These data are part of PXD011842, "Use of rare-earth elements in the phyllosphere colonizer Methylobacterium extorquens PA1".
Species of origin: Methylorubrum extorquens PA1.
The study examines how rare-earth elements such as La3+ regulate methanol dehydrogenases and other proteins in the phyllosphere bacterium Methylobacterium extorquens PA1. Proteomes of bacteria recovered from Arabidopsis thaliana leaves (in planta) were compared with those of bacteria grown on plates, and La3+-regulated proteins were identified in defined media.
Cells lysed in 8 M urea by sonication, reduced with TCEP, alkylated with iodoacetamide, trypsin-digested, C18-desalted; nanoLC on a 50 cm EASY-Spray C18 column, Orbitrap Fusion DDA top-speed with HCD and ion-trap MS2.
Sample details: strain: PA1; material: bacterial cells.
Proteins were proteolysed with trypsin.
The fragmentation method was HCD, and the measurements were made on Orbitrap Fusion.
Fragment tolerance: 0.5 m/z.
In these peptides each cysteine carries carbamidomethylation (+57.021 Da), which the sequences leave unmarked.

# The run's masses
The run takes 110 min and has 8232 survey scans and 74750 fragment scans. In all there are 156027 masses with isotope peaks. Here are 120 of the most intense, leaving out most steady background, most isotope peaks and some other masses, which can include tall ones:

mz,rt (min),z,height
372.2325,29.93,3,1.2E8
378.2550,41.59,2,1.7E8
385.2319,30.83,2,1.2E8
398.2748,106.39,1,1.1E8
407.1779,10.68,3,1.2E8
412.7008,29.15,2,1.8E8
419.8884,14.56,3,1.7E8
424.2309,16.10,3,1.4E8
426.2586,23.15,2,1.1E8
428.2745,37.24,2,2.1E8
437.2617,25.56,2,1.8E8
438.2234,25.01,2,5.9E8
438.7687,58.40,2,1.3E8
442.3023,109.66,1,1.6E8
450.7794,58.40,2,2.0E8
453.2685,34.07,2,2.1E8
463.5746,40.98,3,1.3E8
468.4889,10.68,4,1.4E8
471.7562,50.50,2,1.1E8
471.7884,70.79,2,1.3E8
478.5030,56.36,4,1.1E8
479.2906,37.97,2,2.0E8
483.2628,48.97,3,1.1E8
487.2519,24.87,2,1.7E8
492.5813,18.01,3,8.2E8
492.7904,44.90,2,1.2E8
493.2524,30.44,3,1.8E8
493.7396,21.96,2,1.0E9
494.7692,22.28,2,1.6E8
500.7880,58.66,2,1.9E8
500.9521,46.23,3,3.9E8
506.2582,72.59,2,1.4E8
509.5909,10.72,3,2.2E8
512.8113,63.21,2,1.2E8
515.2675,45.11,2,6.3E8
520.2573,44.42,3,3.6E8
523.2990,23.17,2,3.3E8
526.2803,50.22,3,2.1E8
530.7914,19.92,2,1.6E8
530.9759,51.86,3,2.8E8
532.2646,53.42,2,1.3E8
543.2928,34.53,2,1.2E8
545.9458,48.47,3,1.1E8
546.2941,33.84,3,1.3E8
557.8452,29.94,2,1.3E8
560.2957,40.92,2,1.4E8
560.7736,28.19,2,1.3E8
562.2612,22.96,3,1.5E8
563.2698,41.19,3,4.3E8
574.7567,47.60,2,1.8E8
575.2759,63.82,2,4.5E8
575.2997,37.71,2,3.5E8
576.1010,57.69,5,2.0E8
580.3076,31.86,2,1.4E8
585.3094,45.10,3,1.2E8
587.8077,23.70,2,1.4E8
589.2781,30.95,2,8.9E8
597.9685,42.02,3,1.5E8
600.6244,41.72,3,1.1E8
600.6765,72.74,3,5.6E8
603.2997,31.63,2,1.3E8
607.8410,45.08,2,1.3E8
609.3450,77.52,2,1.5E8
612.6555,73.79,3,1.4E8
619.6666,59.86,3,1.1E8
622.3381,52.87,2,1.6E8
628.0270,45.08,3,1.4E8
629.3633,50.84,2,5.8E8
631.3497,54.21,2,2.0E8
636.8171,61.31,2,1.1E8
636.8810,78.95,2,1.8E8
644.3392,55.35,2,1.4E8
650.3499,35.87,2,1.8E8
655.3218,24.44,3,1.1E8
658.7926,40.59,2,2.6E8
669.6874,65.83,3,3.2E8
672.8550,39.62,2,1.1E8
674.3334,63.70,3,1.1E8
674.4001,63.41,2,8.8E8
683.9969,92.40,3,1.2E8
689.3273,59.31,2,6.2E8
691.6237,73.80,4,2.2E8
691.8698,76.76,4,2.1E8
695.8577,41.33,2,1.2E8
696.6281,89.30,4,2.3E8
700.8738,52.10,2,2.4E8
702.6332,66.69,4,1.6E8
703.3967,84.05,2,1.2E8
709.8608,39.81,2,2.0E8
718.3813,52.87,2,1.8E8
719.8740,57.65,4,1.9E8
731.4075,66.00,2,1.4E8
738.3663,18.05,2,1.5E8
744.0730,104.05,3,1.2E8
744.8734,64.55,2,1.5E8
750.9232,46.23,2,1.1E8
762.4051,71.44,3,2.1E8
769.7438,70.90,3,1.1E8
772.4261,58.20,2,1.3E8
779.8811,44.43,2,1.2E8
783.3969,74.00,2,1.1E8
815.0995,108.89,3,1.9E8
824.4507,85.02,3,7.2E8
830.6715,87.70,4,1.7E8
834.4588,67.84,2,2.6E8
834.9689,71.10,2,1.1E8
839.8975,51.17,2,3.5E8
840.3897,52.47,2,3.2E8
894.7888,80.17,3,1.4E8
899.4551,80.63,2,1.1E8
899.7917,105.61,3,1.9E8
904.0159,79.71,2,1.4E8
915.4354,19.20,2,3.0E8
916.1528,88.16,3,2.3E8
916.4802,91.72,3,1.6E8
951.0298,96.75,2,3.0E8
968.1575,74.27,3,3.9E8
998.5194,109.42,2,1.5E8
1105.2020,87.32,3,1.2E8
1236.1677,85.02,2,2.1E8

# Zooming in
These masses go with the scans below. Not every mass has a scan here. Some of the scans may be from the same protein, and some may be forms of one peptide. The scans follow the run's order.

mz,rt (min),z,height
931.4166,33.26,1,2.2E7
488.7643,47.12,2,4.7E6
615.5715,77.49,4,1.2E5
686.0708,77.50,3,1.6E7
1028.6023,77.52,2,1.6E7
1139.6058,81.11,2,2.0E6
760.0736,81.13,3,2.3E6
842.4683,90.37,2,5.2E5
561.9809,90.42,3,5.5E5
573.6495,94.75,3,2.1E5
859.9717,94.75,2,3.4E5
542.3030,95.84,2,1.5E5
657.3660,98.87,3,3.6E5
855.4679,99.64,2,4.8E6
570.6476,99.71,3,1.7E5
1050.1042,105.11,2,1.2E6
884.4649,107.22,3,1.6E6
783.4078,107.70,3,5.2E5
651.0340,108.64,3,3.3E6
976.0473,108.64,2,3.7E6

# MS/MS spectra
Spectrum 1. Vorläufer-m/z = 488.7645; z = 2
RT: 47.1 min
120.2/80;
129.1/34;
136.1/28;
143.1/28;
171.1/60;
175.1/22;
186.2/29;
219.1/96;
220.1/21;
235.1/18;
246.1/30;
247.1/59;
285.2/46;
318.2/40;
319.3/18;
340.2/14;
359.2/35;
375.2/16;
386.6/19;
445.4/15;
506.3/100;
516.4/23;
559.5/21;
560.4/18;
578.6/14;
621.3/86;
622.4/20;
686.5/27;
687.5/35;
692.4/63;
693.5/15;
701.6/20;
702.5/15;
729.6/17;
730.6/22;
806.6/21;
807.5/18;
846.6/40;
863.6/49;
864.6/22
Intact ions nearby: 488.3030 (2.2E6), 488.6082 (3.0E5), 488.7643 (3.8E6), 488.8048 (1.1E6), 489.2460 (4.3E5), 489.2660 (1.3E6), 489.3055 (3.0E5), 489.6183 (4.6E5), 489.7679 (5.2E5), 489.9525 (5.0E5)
Proposed sequence: LGNADFLAR
ID confidence: 99%
Could also be: none
From: Valine--tRNA ligase (valS, A0AAX3WGP4, Methylorubrum extorquens)
Peaks accounted for:
175.1  y1
246.1  y2
359.2  y3
506.3  y4
621.3  y5
692.4  y6
806.6  y7
863.6  y8
171.1  b2
285.2  b3
143.1  a2
120.2  imm F
622.4  y5 13C
693.5  y6 13C
864.6  y8 13C

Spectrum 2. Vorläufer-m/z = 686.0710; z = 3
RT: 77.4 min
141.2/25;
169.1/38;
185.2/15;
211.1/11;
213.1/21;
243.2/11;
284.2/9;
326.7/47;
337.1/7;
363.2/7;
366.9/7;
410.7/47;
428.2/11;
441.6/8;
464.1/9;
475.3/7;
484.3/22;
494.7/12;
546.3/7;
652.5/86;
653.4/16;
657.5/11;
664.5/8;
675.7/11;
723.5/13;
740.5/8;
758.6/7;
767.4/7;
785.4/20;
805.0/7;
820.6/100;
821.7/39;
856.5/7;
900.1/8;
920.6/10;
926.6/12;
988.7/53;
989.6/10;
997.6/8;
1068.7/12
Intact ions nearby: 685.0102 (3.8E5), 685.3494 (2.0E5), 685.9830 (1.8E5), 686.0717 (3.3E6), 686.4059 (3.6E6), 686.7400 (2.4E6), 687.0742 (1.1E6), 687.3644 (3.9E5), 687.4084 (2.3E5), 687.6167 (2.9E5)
Proposed sequence: IVAPLYTPAAAPAPAPAPLVR
ID confidence: 99%
Could also be: none
From: CoxB-like protein (TK0001_1603, A0A2N9ALJ1, Methylorubrum extorquens)
Peaks accounted for:
484.3  y4
652.5  y6
326.7  y6^2+
723.5  y7
820.6  y8
988.7  y10
494.7  y10^2+
213.1  b2
284.2  b3
657.5  b6
758.6  b7
926.6  b9
464.1  b9^2+
997.6  b10
1068.7  b11
363.2  b4-18
740.5  b7-18
185.2  a2
653.4  y6 13C
821.7  y8 13C
989.6  y10 13C

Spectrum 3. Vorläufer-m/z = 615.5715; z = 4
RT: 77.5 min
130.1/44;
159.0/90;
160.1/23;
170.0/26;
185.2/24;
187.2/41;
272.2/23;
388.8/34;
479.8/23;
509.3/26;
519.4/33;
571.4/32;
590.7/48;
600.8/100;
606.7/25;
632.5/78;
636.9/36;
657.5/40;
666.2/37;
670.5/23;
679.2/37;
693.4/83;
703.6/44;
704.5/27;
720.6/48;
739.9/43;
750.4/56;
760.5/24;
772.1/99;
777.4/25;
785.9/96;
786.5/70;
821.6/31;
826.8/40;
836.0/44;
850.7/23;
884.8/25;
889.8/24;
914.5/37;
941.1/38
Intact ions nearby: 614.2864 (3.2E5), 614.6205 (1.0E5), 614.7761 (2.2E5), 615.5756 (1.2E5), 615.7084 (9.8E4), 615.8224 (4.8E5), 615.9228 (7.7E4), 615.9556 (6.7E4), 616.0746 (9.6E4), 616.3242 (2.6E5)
Proposed sequence: ADFRPEAVRETLNAWALTEAAK
ID confidence: 90%
Could also be: none
From: Valine--tRNA ligase (valS, A0AAX3WGP4, Methylorubrum extorquens)
Peaks accounted for:
519.4  y5
632.5  y6
703.6  y7
889.8  y8
657.5  y18^3+
187.2  b2
636.9  b11^2+
693.4  b12^2+
750.4  b13^2+
785.9  b14^2+
914.5  b16^2+
772.1  b21^3+
272.2  y3-17
777.4  b14-18^2+ or b14-17^2+
159.0  imm W

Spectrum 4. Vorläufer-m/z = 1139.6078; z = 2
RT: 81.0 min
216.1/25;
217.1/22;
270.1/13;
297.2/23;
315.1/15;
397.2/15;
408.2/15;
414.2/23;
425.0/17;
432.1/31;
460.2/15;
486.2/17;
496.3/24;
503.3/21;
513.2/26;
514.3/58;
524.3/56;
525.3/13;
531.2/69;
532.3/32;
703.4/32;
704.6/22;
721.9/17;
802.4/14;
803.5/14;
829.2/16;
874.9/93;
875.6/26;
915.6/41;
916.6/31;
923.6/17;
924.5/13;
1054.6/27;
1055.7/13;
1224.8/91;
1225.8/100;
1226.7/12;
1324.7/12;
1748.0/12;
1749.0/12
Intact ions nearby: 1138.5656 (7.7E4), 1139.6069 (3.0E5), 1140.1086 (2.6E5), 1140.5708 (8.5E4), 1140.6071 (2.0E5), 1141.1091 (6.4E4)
Proposed sequence: SETNVPAGAQVPLVLVGADEGVR
ID confidence: 90%
Could also be: none
From: Valine--tRNA ligase (valS, A0AAX3WGP4, Methylorubrum extorquens)
Peaks accounted for:
460.2  y4
703.4  y7
802.4  y8
915.6  y9
1224.8  y12
1748.0  y18
874.9  y18^2+
217.1  b2
432.1  b4
531.2  b5
1054.6  b11
414.2  b4-18
513.2  b5-18
514.3  b5-17
503.3  a5
532.3  b5 13C
1055.7  b11 13C
1749.0  y18 13C

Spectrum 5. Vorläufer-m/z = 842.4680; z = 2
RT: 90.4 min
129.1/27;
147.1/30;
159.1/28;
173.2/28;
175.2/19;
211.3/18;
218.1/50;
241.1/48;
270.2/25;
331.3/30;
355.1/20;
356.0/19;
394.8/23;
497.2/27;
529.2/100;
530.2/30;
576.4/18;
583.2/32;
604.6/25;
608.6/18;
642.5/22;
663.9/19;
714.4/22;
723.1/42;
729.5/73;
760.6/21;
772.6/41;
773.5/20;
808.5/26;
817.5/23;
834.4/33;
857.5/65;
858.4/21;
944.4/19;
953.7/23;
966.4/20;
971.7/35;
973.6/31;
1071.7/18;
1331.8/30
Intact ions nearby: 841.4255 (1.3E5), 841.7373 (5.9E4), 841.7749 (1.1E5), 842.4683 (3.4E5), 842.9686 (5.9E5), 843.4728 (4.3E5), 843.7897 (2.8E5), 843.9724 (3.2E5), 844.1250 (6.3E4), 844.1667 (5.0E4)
Proposed sequence: VTSLAELIQSLPQER
ID confidence: 90%
Could also be: none
From: PetM family of cytochrome b6f complex subunit 7 (TK0001_2439, A0A2N9ANV4, Methylorubrum extorquens)
Peaks accounted for:
175.2  y1
529.2  y4
642.5  y5
729.5  y6
857.5  y7
714.4  b7
953.7  y8-17
270.2  b3-18
583.2  b6-18
173.2  a2
834.4  parent-17^2+
530.2  y4 13C
858.4  y7 13C

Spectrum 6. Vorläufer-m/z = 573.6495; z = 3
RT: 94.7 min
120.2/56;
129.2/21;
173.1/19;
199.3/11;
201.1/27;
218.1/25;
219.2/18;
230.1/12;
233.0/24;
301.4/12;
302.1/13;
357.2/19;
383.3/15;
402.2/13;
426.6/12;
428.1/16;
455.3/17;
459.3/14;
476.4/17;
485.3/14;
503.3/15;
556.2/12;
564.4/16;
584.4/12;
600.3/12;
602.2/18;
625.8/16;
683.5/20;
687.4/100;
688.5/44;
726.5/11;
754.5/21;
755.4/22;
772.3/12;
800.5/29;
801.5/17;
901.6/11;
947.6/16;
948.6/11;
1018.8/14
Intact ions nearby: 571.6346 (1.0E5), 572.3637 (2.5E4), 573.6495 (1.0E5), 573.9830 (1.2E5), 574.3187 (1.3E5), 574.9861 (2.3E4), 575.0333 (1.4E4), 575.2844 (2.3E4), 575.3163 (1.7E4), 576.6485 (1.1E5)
Proposed sequence: AETQATVAFLIDQIAK
ID confidence: 99%
Could also be: none
From: Valine--tRNA ligase (valS, A0AAX3WGP4, Methylorubrum extorquens)
Peaks accounted for:
218.1  y2
459.3  y4
687.4  y6
800.5  y7
947.6  y8
201.1  b2
302.1  b3
602.2  b6
772.3  b8
129.2  y1-18
755.4  b8-17
564.4  b11-18^2+
173.1  a2
402.2  a4
120.2  imm F
688.5  y6 13C
801.5  y7 13C
948.6  y8 13C

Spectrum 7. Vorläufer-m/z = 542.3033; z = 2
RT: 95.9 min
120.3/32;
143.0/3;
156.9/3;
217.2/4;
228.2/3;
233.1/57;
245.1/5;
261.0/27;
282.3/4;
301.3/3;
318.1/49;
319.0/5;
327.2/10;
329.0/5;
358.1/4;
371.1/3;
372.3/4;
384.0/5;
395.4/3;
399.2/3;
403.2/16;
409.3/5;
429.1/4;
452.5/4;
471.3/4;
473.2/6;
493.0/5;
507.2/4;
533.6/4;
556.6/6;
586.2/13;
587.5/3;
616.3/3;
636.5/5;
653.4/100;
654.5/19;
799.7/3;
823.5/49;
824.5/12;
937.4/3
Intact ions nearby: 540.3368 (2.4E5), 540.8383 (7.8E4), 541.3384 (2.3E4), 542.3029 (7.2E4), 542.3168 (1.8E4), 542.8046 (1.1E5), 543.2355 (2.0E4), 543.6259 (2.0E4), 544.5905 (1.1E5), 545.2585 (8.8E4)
Proposed sequence: FLGLPFFSR
ID confidence: 99%
Could also be: none
From: PetM family of cytochrome b6f complex subunit 7 (TK0001_2439, A0A2N9ANV4, Methylorubrum extorquens)
Peaks accounted for:
409.3  y3
653.4  y5
327.2  y5^2+
823.5  y7
261.0  b2
318.1  b3
245.1  y2-17
636.5  y5-17
233.1  a2
403.2  y7-18^2+ or a4
654.5  y5 13C
824.5  y7 13C

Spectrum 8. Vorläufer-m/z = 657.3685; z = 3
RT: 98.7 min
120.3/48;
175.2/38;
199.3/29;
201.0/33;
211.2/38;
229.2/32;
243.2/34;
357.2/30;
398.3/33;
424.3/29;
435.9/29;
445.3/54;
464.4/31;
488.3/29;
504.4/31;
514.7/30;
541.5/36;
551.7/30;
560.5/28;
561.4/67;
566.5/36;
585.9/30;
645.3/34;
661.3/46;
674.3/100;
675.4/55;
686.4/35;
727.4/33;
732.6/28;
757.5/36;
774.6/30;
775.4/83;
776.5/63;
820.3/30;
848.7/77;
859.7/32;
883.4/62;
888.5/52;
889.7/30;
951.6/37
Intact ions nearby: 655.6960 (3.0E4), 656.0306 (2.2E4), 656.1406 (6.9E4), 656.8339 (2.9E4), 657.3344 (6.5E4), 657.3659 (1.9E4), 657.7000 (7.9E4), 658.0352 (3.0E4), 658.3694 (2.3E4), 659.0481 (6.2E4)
Proposed sequence: not identified

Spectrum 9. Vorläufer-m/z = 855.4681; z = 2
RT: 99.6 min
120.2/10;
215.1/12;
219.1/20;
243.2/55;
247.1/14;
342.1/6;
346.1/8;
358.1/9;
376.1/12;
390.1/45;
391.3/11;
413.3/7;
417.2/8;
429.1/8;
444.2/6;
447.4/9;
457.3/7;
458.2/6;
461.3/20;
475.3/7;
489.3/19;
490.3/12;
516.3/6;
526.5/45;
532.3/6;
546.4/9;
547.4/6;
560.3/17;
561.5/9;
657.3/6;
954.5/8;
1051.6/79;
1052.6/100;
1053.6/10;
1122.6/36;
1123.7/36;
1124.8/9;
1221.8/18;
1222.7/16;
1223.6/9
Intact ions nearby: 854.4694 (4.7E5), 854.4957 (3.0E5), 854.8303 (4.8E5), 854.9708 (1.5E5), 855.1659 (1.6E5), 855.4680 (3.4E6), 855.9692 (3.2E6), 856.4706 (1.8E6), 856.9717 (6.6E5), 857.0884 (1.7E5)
Proposed sequence: LEFVVAPPTVFTFSR
ID confidence: 99%
Could also be: none
From: CoxB-like protein (TK0001_1603, A0A2N9ALJ1, Methylorubrum extorquens)
Peaks accounted for:
657.3  y5
1051.6  y9
526.5  y9^2+
1122.6  y10
1221.8  y11
243.2  b2
390.1  b3
489.3  b4
1053.6  b10
215.1  a2
461.3  a4
560.3  a5
120.2  imm F
1222.7  y11 13C

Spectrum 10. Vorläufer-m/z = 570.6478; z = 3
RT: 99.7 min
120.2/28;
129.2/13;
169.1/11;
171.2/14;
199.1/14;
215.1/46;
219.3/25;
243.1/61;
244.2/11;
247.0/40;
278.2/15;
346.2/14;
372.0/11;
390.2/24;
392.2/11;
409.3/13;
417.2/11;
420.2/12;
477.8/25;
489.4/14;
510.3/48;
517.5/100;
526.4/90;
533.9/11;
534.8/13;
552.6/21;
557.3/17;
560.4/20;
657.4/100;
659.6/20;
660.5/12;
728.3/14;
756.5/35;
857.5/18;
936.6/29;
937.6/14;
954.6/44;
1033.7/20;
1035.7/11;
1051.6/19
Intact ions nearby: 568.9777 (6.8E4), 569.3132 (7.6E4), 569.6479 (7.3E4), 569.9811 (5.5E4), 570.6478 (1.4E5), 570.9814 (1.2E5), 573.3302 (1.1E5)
The same neutral mass as scan 9, at another charge and at about the same time. The peaks in common include that scan's b2, b3, b4, y5, y9 and y9^2+.
Proposed sequence: LEFVVAPPTVFTFSR
ID confidence: 99%
Could also be: none
From: CoxB-like protein (TK0001_1603, A0A2N9ALJ1, Methylorubrum extorquens)
Peaks accounted for:
409.3  y3
510.3  y4
657.4  y5
857.5  y7
1051.6  y9
526.4  y9^2+
243.1  b2
390.2  b3
489.4  b4
659.6  b6
392.2  y3-17
517.5  y9-18^2+
215.1  a2
560.4  a5
477.8  y8^2+ or b9^2+
756.5  y6 or b7
936.6  b9-18 or y8-18
954.6  b9 or y8
120.2  imm F

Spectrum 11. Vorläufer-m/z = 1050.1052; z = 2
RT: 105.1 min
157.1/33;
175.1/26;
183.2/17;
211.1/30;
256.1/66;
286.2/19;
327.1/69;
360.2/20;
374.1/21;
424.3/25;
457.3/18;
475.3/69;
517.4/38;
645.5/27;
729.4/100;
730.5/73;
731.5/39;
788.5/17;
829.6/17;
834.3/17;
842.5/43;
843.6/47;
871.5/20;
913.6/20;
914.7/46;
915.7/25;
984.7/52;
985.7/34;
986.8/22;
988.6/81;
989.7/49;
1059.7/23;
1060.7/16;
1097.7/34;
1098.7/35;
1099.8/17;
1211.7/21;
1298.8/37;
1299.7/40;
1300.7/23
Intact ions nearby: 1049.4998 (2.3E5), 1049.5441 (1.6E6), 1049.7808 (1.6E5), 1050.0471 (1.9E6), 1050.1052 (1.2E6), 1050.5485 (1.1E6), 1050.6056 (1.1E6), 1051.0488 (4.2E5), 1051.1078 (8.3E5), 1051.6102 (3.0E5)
Proposed sequence: [Carbamyl]-IVAPLYTPAAAPAPAPAPLVR
ID confidence: 40%
Could also be: none
From: CoxB-like protein (TK0001_1603, A0A2N9ALJ1, Methylorubrum extorquens), if the peptide is right
Peaks accounted for:
175.1  y1
988.6  y10
1059.7  y11
1298.8  y14
157.1  b1
256.1  b2
327.1  b3
424.3  b4
829.6  y17-18^2+
913.6  y19-18^2+
989.7  y10 13C
1060.7  y11 13C

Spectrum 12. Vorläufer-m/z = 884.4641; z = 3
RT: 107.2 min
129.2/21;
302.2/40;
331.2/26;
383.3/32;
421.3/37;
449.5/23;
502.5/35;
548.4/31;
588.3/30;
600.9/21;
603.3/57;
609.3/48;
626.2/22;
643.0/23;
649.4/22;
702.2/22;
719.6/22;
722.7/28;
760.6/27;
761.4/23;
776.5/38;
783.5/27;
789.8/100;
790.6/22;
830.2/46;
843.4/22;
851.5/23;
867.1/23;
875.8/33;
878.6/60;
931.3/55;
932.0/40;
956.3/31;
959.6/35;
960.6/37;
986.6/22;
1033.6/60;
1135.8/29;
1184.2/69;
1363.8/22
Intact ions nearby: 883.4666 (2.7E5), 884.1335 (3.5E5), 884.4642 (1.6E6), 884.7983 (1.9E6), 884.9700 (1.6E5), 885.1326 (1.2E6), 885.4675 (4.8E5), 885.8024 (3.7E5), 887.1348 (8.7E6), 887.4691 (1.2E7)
Proposed sequence: NGIPGFFGPVQISDAFN[Deamidated]LDLTATKK
ID confidence: 50%
Could also be: NGIPGFFGPVQ[Deamidated]ISDAFNLDLTATKK (confidence 20%)
Too few site-determining ions to place the modification firmly.
From: CoxB-like protein (TK0001_1603, A0A2N9ALJ1, Methylorubrum extorquens), if the peptide is right
Peaks accounted for under the best match:
548.4  y5
331.2  y6^2+
776.5  y7
931.3  y17^2+
1033.6  y19^2+
1135.8  y21^2+
1184.2  y22^2+
789.8  y22^3+
986.6  b10
129.2  y1-18
760.6  y14-18^2+
421.3  b5-18
878.6  parent-18^3+

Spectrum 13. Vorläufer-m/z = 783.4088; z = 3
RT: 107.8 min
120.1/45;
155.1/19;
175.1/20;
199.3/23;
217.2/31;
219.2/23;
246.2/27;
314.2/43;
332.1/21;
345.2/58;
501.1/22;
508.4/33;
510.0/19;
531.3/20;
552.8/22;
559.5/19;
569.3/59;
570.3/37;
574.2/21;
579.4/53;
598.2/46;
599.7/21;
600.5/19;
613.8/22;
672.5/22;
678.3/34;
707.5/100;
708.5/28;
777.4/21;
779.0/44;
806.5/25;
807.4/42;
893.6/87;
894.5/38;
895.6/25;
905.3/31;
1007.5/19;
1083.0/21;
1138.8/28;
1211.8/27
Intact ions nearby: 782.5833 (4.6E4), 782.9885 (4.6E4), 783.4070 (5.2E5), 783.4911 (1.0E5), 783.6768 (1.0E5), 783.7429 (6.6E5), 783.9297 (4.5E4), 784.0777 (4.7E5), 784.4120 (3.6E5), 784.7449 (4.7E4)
Proposed sequence: FALGGLIGYDFGPFSVQAYVAR
ID confidence: 99%
Could also be: none
From: CoxB-like protein (TK0001_1603, A0A2N9ALJ1, Methylorubrum extorquens)
Peaks accounted for:
175.1  y1
246.2  y2
345.2  y3
508.4  y4
579.4  y5
707.5  y6
806.5  y7
893.6  y8
598.2  y11^2+
219.2  b2
332.1  b3
559.5  b6
672.5  b7
1007.5  b10
1211.8  b12
314.2  b3-18
531.3  a6
120.1  imm F
708.5  y6 13C
894.5  y8 13C

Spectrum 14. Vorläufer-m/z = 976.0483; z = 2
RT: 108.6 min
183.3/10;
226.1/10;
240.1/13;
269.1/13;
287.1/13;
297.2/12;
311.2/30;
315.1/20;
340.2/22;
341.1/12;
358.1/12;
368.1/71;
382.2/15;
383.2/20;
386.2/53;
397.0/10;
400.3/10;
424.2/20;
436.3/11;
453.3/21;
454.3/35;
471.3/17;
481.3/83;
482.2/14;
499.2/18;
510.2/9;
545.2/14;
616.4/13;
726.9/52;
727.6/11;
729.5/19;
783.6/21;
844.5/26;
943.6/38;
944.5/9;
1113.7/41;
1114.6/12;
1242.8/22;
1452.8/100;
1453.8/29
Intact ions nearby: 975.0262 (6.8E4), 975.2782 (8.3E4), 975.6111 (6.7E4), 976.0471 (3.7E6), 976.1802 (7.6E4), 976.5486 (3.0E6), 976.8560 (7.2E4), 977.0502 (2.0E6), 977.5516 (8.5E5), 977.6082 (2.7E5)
Proposed sequence: GSVAALPLEGIVDLAAEVAR
ID confidence: 99%
Could also be: none
From: Valine--tRNA ligase (valS, A0AAX3WGP4, Methylorubrum extorquens)
Peaks accounted for:
545.2  y5
616.4  y6
729.5  y7
844.5  y8
943.6  y9
1113.7  y11
1242.8  y12
1452.8  y14
726.9  y14^2+
783.6  y15^2+
315.1  b4
386.2  b5
499.2  b6
226.1  b3-18
297.2  b4-18
368.1  b5-18
481.3  b6-18
287.1  a4
358.1  a5
471.3  a6
482.2  b6-18 13C
944.5  y9 13C
1114.6  y11 13C
1453.8  y14 13C

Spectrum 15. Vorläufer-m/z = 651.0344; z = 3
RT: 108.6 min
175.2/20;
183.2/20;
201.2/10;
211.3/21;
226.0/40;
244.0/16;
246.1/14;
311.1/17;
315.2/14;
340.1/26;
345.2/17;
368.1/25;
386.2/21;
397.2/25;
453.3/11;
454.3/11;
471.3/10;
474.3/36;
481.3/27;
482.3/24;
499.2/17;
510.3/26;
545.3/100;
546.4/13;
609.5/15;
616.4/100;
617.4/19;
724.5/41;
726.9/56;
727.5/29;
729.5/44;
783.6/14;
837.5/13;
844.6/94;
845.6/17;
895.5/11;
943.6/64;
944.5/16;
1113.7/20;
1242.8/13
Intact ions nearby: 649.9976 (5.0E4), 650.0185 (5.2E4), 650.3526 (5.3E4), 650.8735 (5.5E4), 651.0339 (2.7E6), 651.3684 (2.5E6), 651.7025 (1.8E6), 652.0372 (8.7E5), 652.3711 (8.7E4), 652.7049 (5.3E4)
Same neutral mass as scan 14, at another charge and at about the same time. The peaks in common include that scan's y6, y7, y8, y9, y11, y12, y14^2+ and y15^2+.
Proposed sequence: GSVAALPLEGIVDLAAEVAR
ID confidence: 99%
Could also be: none
From: Valine--tRNA ligase (valS, A0AAX3WGP4, Methylorubrum extorquens)
Peaks accounted for:
175.2  y1
246.1  y2
345.2  y3
474.3  y4
545.3  y5
616.4  y6
729.5  y7
844.6  y8
943.6  y9
1113.7  y11
1242.8  y12
726.9  y14^2+
783.6  y15^2+
244.0  b3
315.2  b4
386.2  b5
499.2  b6
895.5  b10
481.3  b6-18
471.3  a6
546.4  y5 13C
617.4  y6 13C
845.6  y8 13C
944.5  y9 13C

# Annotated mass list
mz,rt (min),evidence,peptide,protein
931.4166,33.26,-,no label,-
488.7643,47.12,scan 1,LGNADFLAR,valS
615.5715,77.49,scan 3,ADFRPEAVRETLNAWALTEAAK,valS
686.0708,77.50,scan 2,IVAPLYTPAAAPAPAPAPLVR,CoxB-like protein (A0A2N9ALJ1)
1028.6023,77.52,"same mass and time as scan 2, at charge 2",IVAPLYTPAAAPAPAPAPLVR,CoxB-like protein (A0A2N9ALJ1)
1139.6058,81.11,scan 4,SETNVPAGAQVPLVLVGADEGVR,valS
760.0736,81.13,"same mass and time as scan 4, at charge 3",SETNVPAGAQVPLVLVGADEGVR,valS
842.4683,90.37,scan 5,VTSLAELIQSLPQER,PetM family of cytochrome b6f complex subunit 7 (A0A2N9ANV4)
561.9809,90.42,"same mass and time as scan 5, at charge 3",VTSLAELIQSLPQER,PetM family of cytochrome b6f complex subunit 7 (A0A2N9ANV4)
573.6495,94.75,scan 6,AETQATVAFLIDQIAK,valS
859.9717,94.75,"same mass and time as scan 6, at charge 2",AETQATVAFLIDQIAK,valS
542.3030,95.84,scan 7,FLGLPFFSR,PetM family of cytochrome b6f complex subunit 7 (A0A2N9ANV4)
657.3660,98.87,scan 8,no label,-
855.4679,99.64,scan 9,LEFVVAPPTVFTFSR,CoxB-like protein (A0A2N9ALJ1)
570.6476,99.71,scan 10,LEFVVAPPTVFTFSR,CoxB-like protein (A0A2N9ALJ1)
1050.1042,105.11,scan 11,[Carbamyl]-IVAPLYTPAAAPAPAPAPLVR (only a guess),"CoxB-like protein (A0A2N9ALJ1), if the peptide is right"
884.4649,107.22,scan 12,NGIPGFFGPVQISDAFN[Deamidated]LDLTATKK (only a guess),"CoxB-like protein (A0A2N9ALJ1), if the peptide is right"
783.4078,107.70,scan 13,FALGGLIGYDFGPFSVQAYVAR,CoxB-like protein (A0A2N9ALJ1)
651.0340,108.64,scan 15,GSVAALPLEGIVDLAAEVAR,valS
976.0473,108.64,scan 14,GSVAALPLEGIVDLAAEVAR,valS

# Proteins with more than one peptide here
- Scans 1, 3, 4, 6, 14 and 15: 5 peptides of Valine--tRNA ligase (valS, A0AAX3WGP4, Methylorubrum extorquens). These scans cover residues 618-639, 691-706, 769-791, 827-846 and 865-873 of its 906 residues.
- Scans 2, 9, 10 and 13: 3 peptides of CoxB-like protein (TK0001_1603, A0A2N9ALJ1, Methylorubrum extorquens). These scans cover residues 104-118, 269-290 and 308-328 of its 330 residues. Scans 11 and 12 may belong here too.
- Scans 5 and 7: 2 peptides of PetM family of cytochrome b6f complex subunit 7 (TK0001_2439, A0A2N9ANV4, Methylorubrum extorquens). These scans cover residues 8-16 and 45-59 of its 115 residues.